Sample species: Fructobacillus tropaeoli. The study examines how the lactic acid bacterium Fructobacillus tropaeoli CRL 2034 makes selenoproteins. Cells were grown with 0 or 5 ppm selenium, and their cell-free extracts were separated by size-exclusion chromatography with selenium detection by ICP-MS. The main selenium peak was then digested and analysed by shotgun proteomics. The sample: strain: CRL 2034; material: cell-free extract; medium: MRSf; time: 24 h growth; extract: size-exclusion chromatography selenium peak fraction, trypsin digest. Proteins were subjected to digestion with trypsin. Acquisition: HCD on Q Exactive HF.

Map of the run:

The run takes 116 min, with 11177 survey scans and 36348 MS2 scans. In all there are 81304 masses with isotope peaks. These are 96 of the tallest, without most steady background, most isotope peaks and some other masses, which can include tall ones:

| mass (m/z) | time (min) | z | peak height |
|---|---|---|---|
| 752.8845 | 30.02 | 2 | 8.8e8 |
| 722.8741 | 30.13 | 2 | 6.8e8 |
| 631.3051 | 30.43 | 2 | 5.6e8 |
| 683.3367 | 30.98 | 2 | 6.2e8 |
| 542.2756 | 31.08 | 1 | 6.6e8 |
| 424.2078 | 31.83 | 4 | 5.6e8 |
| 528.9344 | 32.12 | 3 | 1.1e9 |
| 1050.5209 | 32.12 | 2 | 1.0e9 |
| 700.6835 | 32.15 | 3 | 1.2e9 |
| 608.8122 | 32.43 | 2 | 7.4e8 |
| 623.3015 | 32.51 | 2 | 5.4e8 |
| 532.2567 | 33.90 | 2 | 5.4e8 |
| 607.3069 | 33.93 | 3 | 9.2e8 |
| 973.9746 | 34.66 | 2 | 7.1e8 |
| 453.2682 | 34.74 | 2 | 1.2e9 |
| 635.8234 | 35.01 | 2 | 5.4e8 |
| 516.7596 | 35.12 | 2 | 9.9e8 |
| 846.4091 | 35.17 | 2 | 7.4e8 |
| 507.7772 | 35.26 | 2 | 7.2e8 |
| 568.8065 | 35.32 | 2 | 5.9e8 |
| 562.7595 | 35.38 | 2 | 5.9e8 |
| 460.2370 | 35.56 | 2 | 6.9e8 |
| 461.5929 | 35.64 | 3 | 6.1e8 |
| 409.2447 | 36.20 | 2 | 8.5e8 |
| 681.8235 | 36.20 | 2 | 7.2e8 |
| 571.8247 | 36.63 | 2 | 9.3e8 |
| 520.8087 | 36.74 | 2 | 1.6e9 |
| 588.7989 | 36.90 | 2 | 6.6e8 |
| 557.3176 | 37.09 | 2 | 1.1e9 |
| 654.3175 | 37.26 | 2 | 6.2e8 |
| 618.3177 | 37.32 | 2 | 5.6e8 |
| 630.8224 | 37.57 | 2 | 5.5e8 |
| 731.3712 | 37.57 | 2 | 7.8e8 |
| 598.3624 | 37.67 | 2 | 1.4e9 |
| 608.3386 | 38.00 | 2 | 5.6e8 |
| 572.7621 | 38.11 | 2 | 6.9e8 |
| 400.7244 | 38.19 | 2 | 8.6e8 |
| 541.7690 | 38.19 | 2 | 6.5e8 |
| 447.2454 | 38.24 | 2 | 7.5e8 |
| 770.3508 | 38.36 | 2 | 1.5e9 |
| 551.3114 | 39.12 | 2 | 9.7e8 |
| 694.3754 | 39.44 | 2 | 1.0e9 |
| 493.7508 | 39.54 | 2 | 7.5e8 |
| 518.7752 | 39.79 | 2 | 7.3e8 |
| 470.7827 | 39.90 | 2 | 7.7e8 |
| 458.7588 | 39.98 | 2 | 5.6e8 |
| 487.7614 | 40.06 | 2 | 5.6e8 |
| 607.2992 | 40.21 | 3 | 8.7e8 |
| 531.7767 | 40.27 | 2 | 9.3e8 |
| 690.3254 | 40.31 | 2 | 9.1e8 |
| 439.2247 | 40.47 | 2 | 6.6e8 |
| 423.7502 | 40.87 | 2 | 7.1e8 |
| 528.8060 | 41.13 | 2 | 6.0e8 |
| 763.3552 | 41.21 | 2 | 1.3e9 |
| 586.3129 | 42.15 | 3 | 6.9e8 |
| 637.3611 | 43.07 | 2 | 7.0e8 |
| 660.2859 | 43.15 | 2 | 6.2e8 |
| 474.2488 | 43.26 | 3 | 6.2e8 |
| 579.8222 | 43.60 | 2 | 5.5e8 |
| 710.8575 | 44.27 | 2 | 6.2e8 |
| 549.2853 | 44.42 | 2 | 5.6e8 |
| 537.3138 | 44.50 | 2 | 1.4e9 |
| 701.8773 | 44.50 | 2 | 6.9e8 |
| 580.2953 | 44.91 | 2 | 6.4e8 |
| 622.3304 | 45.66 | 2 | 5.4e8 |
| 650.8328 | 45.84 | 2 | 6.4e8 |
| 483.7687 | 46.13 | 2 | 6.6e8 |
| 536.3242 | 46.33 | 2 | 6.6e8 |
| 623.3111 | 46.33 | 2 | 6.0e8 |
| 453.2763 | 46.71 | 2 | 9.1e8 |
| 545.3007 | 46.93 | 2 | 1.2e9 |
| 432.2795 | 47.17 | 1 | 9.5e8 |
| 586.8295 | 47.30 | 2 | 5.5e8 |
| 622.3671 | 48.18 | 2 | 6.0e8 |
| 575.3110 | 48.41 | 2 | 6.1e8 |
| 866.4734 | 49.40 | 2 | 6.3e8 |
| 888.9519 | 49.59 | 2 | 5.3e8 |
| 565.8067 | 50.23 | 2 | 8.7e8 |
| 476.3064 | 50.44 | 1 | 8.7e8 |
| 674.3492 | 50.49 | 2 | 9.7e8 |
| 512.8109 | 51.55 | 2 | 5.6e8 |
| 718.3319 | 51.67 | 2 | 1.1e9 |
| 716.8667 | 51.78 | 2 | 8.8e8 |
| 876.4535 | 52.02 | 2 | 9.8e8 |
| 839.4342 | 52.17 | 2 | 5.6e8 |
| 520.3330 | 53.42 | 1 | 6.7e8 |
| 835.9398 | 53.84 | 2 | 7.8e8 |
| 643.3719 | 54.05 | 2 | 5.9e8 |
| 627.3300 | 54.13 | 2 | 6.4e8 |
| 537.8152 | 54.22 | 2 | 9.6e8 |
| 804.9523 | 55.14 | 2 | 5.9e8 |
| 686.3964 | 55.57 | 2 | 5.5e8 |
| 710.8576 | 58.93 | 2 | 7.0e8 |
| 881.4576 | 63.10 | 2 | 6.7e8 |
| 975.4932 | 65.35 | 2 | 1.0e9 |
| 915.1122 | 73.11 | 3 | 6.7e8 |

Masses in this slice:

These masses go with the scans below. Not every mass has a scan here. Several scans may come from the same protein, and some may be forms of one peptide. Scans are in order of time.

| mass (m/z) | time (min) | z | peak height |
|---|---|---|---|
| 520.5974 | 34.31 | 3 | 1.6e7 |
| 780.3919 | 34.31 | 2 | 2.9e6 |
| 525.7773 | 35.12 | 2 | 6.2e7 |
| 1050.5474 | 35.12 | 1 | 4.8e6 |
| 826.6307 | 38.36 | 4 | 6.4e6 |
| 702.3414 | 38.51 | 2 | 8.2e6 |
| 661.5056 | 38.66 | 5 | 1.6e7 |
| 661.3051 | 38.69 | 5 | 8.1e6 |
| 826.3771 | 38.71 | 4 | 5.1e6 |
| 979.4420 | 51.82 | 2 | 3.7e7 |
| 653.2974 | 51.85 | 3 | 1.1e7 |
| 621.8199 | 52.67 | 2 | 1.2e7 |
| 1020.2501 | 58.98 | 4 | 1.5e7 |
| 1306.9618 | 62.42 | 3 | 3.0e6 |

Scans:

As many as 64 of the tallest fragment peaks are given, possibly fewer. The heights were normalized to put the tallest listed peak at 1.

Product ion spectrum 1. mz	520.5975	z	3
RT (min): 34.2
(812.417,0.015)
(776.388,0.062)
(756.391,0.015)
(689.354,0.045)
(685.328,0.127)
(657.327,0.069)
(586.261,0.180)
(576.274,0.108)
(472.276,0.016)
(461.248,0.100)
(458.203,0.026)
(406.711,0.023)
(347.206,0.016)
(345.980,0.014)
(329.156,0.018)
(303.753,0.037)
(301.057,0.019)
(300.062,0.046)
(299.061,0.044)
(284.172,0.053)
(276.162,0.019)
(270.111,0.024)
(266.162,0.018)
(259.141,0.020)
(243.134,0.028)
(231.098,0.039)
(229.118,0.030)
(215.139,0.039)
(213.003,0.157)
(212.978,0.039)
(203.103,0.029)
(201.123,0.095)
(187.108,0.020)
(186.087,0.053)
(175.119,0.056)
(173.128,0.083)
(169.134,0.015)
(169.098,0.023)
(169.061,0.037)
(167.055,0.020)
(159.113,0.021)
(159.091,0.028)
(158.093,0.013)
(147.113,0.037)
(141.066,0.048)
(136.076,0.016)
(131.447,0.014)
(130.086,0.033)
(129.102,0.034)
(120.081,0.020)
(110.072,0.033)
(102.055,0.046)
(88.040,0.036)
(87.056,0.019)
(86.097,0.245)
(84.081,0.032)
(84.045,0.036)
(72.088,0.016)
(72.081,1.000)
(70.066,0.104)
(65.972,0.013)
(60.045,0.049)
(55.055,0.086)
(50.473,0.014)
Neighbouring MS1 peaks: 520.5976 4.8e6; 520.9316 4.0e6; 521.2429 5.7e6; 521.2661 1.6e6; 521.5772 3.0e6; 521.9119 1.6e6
Best hit: RGDEAGVVSLDNATR
Confidence: secure, 99%
Also possible: nothing close
Explained peaks: 60.045 [immonium S] | 72.081 [immonium V] | 84.045 [immonium E-H2O] | 86.097 [immonium L/I] | 87.056 [immonium N] | 88.040 [immonium D] | 102.055 [immonium E] | 158.093 [y(1)-NH3] | 159.113 [int(VS-CO)] | 169.098 [int(VS-H2O)] | 173.128 [int(SL-CO)] | 175.119 [y(1)] | 186.087 [int(NA)] | 187.108 [int(VS)] | 201.123 [int(SL)] | 229.118 [int(LD)] | 259.141 [y(2)-NH3] | 276.162 [y(2)] | 329.156 [b(3)] | 347.206 [y(3)] | 458.203 [b(4)] | 461.248 [y(4)] | 576.274 [y(5)] | 586.261 [b(6)] | 685.328 [b(7)] | 689.354 [y(6)] | 776.388 [y(7)]

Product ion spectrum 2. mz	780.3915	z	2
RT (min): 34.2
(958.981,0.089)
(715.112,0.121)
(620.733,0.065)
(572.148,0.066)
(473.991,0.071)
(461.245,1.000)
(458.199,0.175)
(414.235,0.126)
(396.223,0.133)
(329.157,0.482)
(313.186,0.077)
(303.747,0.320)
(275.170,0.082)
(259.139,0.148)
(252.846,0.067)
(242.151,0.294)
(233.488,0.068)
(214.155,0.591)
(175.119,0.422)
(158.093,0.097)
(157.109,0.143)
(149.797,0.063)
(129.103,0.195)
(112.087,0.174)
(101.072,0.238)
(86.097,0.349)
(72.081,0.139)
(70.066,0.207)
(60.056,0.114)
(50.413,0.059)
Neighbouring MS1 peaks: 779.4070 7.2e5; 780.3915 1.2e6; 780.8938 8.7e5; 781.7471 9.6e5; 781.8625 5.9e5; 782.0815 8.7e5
The same neutral mass as scan 1, at another charge and at about the same time. The peaks in common include that scan's b(3), b(4), y(1) and y(4).
Best hit: RGDEAGVVSLDNATR
Confidence: probable, 85%
Also possible: something else [outside chance, 15%]
Explained peaks: 72.081 [immonium V] | 86.097 [immonium L/I] | 112.087 [immonium R-NH3] | 157.109 [y(1)-H2O] | 158.093 [y(1)-NH3] | 175.119 [y(1)] | 259.139 [y(2)-NH3] | 329.157 [b(3)] | 458.199 [b(4)] | 461.245 [y(4)]

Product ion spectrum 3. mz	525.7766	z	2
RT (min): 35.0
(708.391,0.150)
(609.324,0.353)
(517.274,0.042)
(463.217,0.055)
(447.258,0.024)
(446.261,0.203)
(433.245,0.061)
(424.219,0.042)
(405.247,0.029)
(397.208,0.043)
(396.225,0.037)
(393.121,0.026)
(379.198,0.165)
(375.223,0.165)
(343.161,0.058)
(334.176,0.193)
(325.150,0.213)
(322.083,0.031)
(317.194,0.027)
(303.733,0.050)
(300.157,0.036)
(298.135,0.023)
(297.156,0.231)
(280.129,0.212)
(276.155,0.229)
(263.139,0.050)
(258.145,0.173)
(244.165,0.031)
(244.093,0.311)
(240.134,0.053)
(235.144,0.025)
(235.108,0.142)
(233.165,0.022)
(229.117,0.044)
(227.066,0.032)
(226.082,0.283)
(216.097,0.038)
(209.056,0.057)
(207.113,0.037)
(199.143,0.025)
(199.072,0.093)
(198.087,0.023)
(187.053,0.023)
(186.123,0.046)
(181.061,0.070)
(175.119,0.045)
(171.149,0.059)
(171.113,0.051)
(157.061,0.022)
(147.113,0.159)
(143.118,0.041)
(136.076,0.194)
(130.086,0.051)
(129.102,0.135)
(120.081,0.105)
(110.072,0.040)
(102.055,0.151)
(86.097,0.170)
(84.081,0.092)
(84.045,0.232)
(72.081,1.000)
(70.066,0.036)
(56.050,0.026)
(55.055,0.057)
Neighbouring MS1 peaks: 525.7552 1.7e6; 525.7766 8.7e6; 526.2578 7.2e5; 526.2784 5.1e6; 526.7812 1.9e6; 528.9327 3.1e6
Best hit: ENVVYAVEK
Confidence: secure, 99%
Also possible: nothing close
Explained peaks: 72.081 [immonium V] | 84.045 [immonium E-H2O] | 84.081 [immonium K-NH3] | 102.055 [a(1)] | 129.102 [y(1)-H2O] | 130.086 [y(1)-NH3] | 136.076 [immonium Y] | 143.118 [int(AV-CO)] | 147.113 [y(1)] | 171.113 [int(AV)] | 171.149 [int(VV-CO)] | 199.143 [int(VV)] | 207.113 [int(YA-CO)] | 216.097 [a(2)] | 226.082 [b(2)-H2O] | 227.066 [b(2)-NH3] | 229.117 [int(VE)] | 235.108 [int(YA)] | 235.144 [int(VY-CO)] | 244.093 [b(2)] | 258.145 [y(2)-H2O] | 263.139 [int(VY)] | 276.155 [y(2)] | 300.157 [int(AVE)] | 325.150 [b(3)-H2O] | 334.176 [int(VYA)] | 343.161 [b(3)] | 375.223 [y(3)] | 424.219 [b(4)-H2O] | 433.245 [int(VVYA)] | 446.261 [y(4)] | 463.217 [int(YAVE)] | 609.324 [y(5)] | 708.391 [y(6)]

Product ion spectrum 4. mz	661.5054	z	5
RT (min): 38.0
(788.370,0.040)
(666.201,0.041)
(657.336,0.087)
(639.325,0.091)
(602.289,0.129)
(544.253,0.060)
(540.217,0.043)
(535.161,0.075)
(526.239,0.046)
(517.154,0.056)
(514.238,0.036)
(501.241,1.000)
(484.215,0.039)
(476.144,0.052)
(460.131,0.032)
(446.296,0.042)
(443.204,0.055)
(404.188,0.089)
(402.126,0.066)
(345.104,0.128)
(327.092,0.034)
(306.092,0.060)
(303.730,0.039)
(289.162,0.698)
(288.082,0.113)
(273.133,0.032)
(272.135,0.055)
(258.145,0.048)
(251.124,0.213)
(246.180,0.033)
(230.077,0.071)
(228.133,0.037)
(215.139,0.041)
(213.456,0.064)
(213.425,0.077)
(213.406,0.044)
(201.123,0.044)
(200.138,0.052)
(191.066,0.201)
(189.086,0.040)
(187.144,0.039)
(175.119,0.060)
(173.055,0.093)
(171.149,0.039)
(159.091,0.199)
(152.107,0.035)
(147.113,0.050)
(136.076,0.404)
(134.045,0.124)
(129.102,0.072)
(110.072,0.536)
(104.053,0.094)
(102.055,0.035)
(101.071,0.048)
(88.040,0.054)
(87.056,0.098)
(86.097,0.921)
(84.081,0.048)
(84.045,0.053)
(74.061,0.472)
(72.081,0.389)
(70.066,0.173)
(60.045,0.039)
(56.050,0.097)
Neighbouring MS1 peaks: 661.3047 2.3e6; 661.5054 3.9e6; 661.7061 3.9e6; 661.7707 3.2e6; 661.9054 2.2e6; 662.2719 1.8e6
Best hit: DTWHNSGSGPRPEQDSSHVHYVNLTPDNR with an M+1 precursor
Confidence: uncertain, 55%
Also possible: something else [uncertain, 45%]
Explained peaks: 60.045 [immonium S] | 70.066 [immonium P] | 72.081 [immonium V] | 74.061 [immonium T] | 84.045 [immonium E-H2O] | 86.097 [immonium L/I] | 87.056 [immonium N] | 88.040 [a(1)] | 101.071 [immonium Q] | 102.055 [immonium E] | 110.072 [immonium H] | 136.076 [immonium Y] | 159.091 [immonium W] | 175.119 [y(1)] | 187.144 [int(LT-CO)] | 189.086 [a(2)] | 200.138 [int(NL-CO)] | 215.139 [int(LT)] | 228.133 [int(NL)] | 230.077 [int(DN)] | 251.124 [y(4)++] | 272.135 [y(2)-NH3] | 289.162 [y(2)] | 404.188 [y(3)] | 484.215 [y(4)-NH3] | 501.241 [y(4)] | 514.238 [int(HYVN)] | 540.217 [b(4)] | 602.289 [y(5)]

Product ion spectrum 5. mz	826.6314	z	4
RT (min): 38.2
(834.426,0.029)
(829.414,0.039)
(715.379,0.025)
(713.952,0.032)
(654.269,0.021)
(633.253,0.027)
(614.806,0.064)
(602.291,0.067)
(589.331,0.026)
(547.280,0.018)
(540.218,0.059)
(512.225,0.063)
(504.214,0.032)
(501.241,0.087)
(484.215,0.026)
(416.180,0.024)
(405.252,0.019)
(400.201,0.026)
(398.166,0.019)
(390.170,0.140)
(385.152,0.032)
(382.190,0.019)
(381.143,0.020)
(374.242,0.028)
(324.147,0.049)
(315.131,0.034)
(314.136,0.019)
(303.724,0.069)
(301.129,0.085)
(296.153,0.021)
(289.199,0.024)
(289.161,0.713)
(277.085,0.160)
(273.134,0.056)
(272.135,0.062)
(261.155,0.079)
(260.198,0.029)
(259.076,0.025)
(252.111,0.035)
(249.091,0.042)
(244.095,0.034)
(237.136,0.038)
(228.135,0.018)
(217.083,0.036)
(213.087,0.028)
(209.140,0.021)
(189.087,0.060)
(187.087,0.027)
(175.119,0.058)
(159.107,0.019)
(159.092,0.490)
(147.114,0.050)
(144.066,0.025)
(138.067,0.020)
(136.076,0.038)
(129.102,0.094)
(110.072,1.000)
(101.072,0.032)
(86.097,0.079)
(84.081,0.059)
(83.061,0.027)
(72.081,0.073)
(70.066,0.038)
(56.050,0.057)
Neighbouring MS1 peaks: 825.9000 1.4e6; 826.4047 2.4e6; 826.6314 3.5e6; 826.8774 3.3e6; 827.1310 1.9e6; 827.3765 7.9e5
Best hit: DTWHNSGSGPRPEQDSSHVHYVNLTPDNR with an M+1 precursor
Confidence: probable, 90%
Also possible: nothing close
Explained peaks: 70.066 [immonium P] | 72.081 [immonium V] | 86.097 [immonium L/I] | 101.072 [immonium Q] | 110.072 [immonium H] | 136.076 [immonium Y] | 159.092 [immonium W] | 175.119 [y(1)] | 189.087 [a(2)] | 209.140 [int(HV-CO)] | 213.087 [int(PD)] | 217.083 [b(2)] | 228.135 [int(NL)] | 237.136 [int(HV)] | 244.095 [int(QD)] | 252.111 [int(HN)] | 272.135 [y(2)-NH3] | 273.134 [int(HY-CO)] | 289.161 [y(2)] | 296.153 [int(WH-CO)] | 301.129 [int(HY)] | 314.136 [int(TPD)] | 324.147 [int(WH)] | 385.152 [b(3)-H2O] | 400.201 [int(VHY)] | 484.215 [y(4)-NH3] | 501.241 [y(4)] | 512.225 [a(4)] | 540.218 [b(4)] | 602.291 [y(5)] | 614.806 [y(10)++] | 654.269 [b(5)] | 715.379 [y(6)] | 829.414 [y(7)]

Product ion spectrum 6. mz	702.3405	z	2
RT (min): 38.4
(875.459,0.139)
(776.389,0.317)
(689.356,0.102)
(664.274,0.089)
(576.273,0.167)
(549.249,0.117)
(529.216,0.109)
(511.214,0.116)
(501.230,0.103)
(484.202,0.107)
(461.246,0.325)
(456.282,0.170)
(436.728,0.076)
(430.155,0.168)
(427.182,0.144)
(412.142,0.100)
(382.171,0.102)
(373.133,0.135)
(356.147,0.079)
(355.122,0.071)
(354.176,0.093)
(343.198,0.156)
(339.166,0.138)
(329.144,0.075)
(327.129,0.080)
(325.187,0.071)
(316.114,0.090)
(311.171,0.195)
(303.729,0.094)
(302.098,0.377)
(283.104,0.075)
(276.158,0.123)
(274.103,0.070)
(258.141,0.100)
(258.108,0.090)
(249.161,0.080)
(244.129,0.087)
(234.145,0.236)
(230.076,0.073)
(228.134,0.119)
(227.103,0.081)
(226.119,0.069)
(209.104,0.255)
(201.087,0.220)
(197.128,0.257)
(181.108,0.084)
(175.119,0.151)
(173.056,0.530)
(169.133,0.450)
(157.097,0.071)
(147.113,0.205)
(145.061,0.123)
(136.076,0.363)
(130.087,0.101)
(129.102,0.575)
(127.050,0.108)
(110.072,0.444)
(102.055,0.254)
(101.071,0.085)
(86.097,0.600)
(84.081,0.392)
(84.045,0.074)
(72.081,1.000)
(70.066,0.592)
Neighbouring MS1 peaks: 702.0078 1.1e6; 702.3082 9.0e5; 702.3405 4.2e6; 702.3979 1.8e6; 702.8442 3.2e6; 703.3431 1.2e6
Compared with scan 2, this peptide measures about 156.10 Da lighter. The peaks in common include scan 2's y(1) and y(4). Shifted by that mass: scan 2's b(3) to 173.056 (b(2) here), b(4) to 302.098 (b(3) here).
Best hit: GDEAGVVSLDNATR
Confidence: secure, 99%
Also possible: nothing close
Explained peaks: 72.081 [immonium V] | 84.045 [immonium E-H2O] | 86.097 [immonium L/I] | 102.055 [immonium E] | 145.061 [a(2)] | 173.056 [b(2)] | 175.119 [y(1)] | 228.134 [int(AGV)] | 258.108 [int(EAG)] | 274.103 [a(3)] | 302.098 [b(3)] | 316.114 [int(DEA)] | 343.198 [int(GVVS)] | 355.122 [b(4)-H2O] | 373.133 [b(4)] | 412.142 [b(5)-H2O] | 430.155 [b(5)] | 461.246 [y(4)] | 511.214 [b(6)-H2O] | 576.273 [y(5)] | 689.356 [y(6)] | 776.389 [y(7)] | 875.459 [y(8)]

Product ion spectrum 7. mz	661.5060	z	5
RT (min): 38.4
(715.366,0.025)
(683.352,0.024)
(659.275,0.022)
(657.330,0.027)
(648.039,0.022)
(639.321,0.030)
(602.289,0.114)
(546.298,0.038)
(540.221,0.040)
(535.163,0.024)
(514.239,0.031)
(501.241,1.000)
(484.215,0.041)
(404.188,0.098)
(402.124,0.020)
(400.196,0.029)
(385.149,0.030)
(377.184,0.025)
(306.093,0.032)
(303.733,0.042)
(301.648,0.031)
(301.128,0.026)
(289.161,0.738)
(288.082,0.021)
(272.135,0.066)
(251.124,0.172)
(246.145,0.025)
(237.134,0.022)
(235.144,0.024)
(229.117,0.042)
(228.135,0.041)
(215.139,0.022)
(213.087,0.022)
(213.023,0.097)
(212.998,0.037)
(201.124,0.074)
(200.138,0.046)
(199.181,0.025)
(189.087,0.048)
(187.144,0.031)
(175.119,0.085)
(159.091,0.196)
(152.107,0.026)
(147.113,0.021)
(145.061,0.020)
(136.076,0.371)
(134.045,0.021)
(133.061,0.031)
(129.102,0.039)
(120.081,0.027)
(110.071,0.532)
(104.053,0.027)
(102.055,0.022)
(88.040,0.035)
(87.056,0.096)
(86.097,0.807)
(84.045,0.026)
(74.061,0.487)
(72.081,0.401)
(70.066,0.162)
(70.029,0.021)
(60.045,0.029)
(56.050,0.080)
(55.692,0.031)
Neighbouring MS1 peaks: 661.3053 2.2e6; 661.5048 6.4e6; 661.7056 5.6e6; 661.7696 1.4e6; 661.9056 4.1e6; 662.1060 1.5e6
Best hit: DTWHNSGSGPRPEQDSSHVHYVNLTPDNR with an M+1 precursor
Confidence: probable, 85%
Also possible: something else [outside chance, 15%]
Explained peaks: 60.045 [immonium S] | 70.066 [immonium P] | 72.081 [immonium V] | 74.061 [immonium T] | 84.045 [immonium E-H2O] | 86.097 [immonium L/I] | 87.056 [immonium N] | 88.040 [a(1)] | 102.055 [immonium E] | 110.071 [immonium H] | 136.076 [immonium Y] | 145.061 [int(SG)] | 159.091 [immonium W] | 175.119 [y(1)] | 187.144 [int(LT-CO)] | 189.087 [a(2)] | 200.138 [int(NL-CO)] | 213.087 [int(PD)] | 215.139 [int(LT)] | 228.135 [int(NL)] | 237.134 [int(HV)] | 251.124 [y(4)++] | 272.135 [y(2)-NH3] | 289.161 [y(2)] | 301.128 [int(HY)] | 301.648 [y(5)++] | 377.184 [int(YVN)] | 385.149 [b(3)-H2O] | 400.196 [int(VHY)] | 404.188 [y(3)] | 484.215 [y(4)-NH3] | 501.241 [y(4)] | 514.239 [int(HYVN)] | 540.221 [b(4)] | 602.289 [y(5)] | 659.275 [b(18)+++] | 715.366 [y(6)]

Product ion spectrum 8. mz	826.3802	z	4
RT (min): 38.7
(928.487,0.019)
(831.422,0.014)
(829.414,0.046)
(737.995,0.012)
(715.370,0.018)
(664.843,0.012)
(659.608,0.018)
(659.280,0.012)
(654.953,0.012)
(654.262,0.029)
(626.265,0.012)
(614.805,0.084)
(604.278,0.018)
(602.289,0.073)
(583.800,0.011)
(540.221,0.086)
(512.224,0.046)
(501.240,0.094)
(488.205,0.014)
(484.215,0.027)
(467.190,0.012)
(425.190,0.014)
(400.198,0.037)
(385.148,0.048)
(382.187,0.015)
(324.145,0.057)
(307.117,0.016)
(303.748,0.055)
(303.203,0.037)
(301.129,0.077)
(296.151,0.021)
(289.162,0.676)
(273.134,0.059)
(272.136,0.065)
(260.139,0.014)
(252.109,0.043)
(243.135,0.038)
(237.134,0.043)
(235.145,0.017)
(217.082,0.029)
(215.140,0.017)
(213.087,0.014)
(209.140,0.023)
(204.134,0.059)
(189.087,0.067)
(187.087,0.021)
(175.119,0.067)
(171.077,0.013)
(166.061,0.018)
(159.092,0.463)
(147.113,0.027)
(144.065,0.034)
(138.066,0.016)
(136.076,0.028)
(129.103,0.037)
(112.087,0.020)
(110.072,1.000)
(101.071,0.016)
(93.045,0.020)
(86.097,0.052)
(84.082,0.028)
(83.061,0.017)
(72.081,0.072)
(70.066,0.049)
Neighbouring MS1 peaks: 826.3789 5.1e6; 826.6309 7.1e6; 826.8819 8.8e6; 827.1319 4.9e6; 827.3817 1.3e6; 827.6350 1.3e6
Best hit: DTWHNSGSGPRPEQDSSHVHYVNLTPDNR
Confidence: probable, 90%
Also possible: nothing close
Explained peaks: 70.066 [immonium P] | 72.081 [immonium V] | 86.097 [immonium L/I] | 101.071 [immonium Q] | 110.072 [immonium H] | 112.087 [immonium R-NH3] | 136.076 [immonium Y] | 159.092 [immonium W] | 175.119 [y(1)] | 189.087 [a(2)] | 209.140 [int(HV-CO)] | 213.087 [int(PD)] | 215.140 [int(LT)] | 217.082 [b(2)] | 237.134 [int(HV)] | 252.109 [int(HN)] | 272.136 [y(2)-NH3] | 273.134 [int(HY-CO)] | 289.162 [y(2)] | 296.151 [int(WH-CO)] | 301.129 [int(HY)] | 324.145 [int(WH)] | 385.148 [b(3)-H2O] | 400.198 [int(VHY)] | 425.190 [int(TWH)] | 484.215 [y(4)-NH3] | 501.240 [y(4)] | 512.224 [a(4)] | 540.221 [b(4)] | 602.289 [y(5)] | 614.805 [y(10)++] | 626.265 [a(5)] | 654.262 [b(5)] | 659.280 [b(18)+++] | 659.608 [b(18)+++ iso1] | 715.370 [y(6)] | 737.995 [b(20)+++] | 829.414 [y(7)] | 928.487 [y(8)]

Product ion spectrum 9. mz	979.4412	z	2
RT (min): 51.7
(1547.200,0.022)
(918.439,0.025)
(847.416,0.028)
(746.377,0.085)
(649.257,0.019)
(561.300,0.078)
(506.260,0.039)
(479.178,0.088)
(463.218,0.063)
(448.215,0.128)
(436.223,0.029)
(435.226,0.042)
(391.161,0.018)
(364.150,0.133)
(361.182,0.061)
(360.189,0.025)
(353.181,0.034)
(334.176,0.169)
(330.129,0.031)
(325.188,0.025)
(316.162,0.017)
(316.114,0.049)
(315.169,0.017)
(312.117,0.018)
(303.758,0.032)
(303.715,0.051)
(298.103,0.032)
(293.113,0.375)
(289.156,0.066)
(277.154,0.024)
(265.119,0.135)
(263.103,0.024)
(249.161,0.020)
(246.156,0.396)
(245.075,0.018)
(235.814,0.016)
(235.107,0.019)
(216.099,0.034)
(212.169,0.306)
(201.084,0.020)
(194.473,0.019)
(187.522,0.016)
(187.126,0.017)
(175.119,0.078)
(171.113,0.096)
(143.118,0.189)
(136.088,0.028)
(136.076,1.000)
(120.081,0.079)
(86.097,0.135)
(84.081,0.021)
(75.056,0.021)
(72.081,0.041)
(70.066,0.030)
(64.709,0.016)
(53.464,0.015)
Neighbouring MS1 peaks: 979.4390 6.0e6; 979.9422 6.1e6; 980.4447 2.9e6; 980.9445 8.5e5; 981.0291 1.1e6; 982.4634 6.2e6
Best hit: GIYEADFDEATGQLSDAR
Confidence: secure, 99%
Also possible: nothing close
Explained peaks: 86.097 [immonium L/I] | 120.081 [immonium F] | 136.076 [immonium Y] | 143.118 [a(2)] | 171.113 [b(2)] | 175.119 [y(1)] | 235.107 [int(DF-CO)] | 245.075 [int(DE)] | 246.156 [y(2)] | 249.161 [int(IY-CO)] | 263.103 [int(DF)] | 265.119 [int(YE-CO)] | 277.154 [int(IY)] | 293.113 [int(YE)] | 298.103 [int(EAD-H2O)] | 316.114 [int(EAD)] | 316.162 [b(3)-H2O] | 334.176 [b(3)] | 361.182 [y(3)] | 364.150 [int(YEA)] | 435.226 [a(4)] | 448.215 [y(4)] | 463.218 [b(4)] | 479.178 [int(YEAD)] | 561.300 [y(5)] | 746.377 [y(7)] | 847.416 [y(8)]

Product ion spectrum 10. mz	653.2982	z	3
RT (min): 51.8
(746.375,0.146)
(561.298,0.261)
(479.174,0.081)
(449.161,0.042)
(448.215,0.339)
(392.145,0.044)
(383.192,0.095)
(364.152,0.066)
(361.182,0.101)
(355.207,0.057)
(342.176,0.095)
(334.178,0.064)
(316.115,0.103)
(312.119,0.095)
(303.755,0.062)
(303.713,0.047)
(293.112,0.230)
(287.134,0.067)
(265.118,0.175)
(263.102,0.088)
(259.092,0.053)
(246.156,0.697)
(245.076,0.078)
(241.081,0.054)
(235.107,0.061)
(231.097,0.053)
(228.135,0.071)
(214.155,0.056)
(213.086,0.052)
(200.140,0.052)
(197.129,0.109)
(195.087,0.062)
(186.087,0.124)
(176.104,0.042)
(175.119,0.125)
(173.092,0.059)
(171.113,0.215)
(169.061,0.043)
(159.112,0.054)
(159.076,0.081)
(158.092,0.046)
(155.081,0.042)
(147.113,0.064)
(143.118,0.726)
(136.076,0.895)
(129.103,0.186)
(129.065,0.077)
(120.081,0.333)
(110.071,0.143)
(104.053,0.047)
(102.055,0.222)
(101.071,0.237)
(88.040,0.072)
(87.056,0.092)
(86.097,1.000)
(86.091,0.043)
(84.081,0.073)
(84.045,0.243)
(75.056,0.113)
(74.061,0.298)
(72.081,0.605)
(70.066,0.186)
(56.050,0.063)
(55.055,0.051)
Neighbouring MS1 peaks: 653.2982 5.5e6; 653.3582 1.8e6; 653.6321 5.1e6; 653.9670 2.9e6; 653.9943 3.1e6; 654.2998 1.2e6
Same neutral mass as scan 9, at another charge and at about the same time. Shared peaks include scan 9's b(2), b(3), y(1), y(2), y(3), y(4), y(5) and y(7).
Best hit: GIYEADFDEATGQLSDAR
Confidence: probable, 90%
Also possible: nothing close
Explained peaks: 74.061 [immonium T] | 84.045 [immonium E-H2O] | 86.097 [immonium L/I] | 88.040 [immonium D] | 101.071 [immonium Q] | 102.055 [immonium E] | 120.081 [immonium F] | 136.076 [immonium Y] | 143.118 [a(2)] | 155.081 [int(AT-H2O)] | 158.092 [y(1)-NH3] | 159.076 [int(TG)] | 171.113 [b(2)] | 173.092 [int(AT)] | 175.119 [y(1)] | 186.087 [int(GQ)] | 235.107 [int(DF-CO)] | 245.076 [int(DE)] | 246.156 [y(2)] | 263.102 [int(DF)] | 265.118 [int(YE-CO)] | 287.134 [int(TGQ)] | 293.112 [int(YE)] | 316.115 [int(EAD)] | 334.178 [b(3)] | 361.182 [y(3)] | 364.152 [int(YEA)] | 392.145 [int(FDE)] | 448.215 [y(4)] | 479.174 [int(YEAD)] | 561.298 [y(5)] | 746.375 [y(7)]

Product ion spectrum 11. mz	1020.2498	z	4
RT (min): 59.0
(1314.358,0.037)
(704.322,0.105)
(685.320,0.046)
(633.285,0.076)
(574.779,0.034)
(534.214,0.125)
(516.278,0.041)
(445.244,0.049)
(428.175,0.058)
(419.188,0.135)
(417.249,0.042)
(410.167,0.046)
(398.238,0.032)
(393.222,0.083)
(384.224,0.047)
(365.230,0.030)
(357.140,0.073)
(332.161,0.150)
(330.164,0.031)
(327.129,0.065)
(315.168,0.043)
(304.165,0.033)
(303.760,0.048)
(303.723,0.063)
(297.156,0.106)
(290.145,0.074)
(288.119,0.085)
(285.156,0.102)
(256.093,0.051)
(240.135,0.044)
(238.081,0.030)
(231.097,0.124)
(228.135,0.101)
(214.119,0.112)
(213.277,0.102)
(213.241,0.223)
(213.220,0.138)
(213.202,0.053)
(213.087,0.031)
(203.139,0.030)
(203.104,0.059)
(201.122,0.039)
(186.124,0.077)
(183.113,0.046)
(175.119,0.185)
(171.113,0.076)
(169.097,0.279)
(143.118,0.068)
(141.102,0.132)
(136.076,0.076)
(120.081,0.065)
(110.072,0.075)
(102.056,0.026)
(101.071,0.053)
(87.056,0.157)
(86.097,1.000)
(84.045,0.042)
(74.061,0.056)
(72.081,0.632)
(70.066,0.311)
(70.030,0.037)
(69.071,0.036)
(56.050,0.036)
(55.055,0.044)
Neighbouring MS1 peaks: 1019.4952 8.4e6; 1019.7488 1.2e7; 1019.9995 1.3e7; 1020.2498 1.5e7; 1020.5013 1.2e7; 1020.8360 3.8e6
Best hit: RGDEAGVVSLDNATRPMSEIGLNVTEGSAPAYIAVDEDR with an M+3 precursor
Confidence: uncertain, 55%
Also possible: something else [uncertain, 45%]
Explained peaks: 70.066 [immonium P] | 72.081 [immonium V] | 74.061 [immonium T] | 84.045 [immonium E-H2O] | 86.097 [immonium L/I] | 87.056 [immonium N] | 102.056 [immonium E] | 136.076 [immonium Y] | 141.102 [int(AP-CO)] | 143.118 [int(IG-CO)] | 169.097 [int(AP)] | 171.113 [int(IG)] | 175.119 [y(1)] | 183.113 [int(SL-H2O)] | 186.124 [int(NV-CO)] | 201.122 [int(SL)] | 203.104 [int(TE-CO)] | 213.087 [int(TE-H2O)] | 214.119 [int(NV)] | 228.135 [int(LN)] | 231.097 [int(TE)] | 240.135 [int(APA)] | 285.156 [int(GLN)] | 288.119 [int(TEG)] | 290.145 [y(2)] | 297.156 [int(NVT-H2O)] | 315.168 [int(NVT)] | 330.164 [int(SEI)] | 332.161 [int(PAY)] | 384.224 [int(GLNV)] | 398.238 [int(IGLN)] | 419.188 [y(3)] | 445.244 [int(PAYI)] | 516.278 [int(PAYIA)] | 534.214 [y(4)] | 574.779 [y(10)++] | 633.285 [y(5)] | 685.320 [b(7)] | 704.322 [y(6)]

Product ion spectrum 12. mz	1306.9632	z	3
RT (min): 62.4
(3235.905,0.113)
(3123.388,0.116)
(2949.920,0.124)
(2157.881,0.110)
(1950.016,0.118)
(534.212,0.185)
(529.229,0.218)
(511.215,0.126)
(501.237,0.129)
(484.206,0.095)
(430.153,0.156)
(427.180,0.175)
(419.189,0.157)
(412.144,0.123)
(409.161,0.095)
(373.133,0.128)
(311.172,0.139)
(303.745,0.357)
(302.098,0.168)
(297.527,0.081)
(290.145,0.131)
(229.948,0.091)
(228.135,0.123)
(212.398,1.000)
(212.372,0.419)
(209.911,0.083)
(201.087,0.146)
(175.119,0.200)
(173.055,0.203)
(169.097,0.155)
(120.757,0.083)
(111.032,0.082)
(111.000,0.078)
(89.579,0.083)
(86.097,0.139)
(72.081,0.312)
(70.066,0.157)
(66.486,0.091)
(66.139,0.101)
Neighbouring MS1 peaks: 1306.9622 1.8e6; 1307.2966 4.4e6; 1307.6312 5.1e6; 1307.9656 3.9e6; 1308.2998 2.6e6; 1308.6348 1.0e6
Relative to scan 6, this peptide measures about 2515.20 Da heavier. The peaks in common include that scan's b(2), b(3), b(4), b(5) and y(1).
Best hit: GDEAGVVSLDNATRPMSEIGLNVTEGSAPAYIAVDEDR
Confidence: uncertain, 60%
Also possible: something else [uncertain, 40%]
Explained peaks: 70.066 [immonium P] | 72.081 [immonium V] | 86.097 [immonium L/I] | 173.055 [b(2)] | 175.119 [y(1)] | 228.135 [int(AGV)] | 290.145 [y(2)] | 302.098 [b(3)] | 373.133 [b(4)] | 412.144 [b(5)-H2O] | 419.189 [y(3)] | 430.153 [b(5)] | 511.215 [b(6)-H2O] | 529.229 [b(6)] | 534.212 [y(4)]

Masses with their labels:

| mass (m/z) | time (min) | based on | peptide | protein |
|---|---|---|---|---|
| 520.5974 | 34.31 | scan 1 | RGDEAGVVSLDNATR | 3-carboxymuconate cyclase (A0A3F3GY08) |
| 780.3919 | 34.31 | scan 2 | RGDEAGVVSLDNATR | 3-carboxymuconate cyclase (A0A3F3GY08) |
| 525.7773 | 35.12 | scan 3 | ENVVYAVEK | 3-carboxymuconate cyclase (A0A3F3GY08) |
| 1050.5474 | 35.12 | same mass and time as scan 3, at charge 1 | ENVVYAVEK | 3-carboxymuconate cyclase (A0A3F3GY08) |
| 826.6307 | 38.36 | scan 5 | DTWHNSGSGPRPEQDSSHVHYVNLTPDNR with an M+1 precursor | a variant or close relative of 3-carboxymuconate cyclase (A0A3F3GY08) |
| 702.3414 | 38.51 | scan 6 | GDEAGVVSLDNATR | 3-carboxymuconate cyclase (A0A3F3GY08) |
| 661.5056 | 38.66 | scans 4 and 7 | DTWHNSGSGPRPEQDSSHVHYVNLTPDNR with an M+1 precursor | a variant or close relative of 3-carboxymuconate cyclase (A0A3F3GY08) |
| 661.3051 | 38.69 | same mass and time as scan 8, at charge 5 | DTWHNSGSGPRPEQDSSHVHYVNLTPDNR | a variant or close relative of 3-carboxymuconate cyclase (A0A3F3GY08) |
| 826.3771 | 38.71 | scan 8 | DTWHNSGSGPRPEQDSSHVHYVNLTPDNR | a variant or close relative of 3-carboxymuconate cyclase (A0A3F3GY08) |
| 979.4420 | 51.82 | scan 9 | GIYEADFDEATGQLSDAR | 3-carboxymuconate cyclase (A0A3F3GY08) |
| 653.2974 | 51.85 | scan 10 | GIYEADFDEATGQLSDAR | 3-carboxymuconate cyclase (A0A3F3GY08) |
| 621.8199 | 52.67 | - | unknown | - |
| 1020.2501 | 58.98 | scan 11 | RGDEAGVVSLDNATRPMSEIGLNVTEGSAPAYIAVDEDR with an M+3 precursor (uncertain) | 3-carboxymuconate cyclase (A0A3F3GY08), if the peptide is right |
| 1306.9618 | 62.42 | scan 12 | GDEAGVVSLDNATRPMSEIGLNVTEGSAPAYIAVDEDR (uncertain) | 3-carboxymuconate cyclase (A0A3F3GY08), if the peptide is right |

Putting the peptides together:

- Scans 1, 2, 3, 5, 6, 7, 8, 9 and 10: 5 peptides of 3-carboxymuconate cyclase (FTRO_0021720, A0A3F3GY08) or of its close relatives. Scans 4, 11 and 12 may belong here too.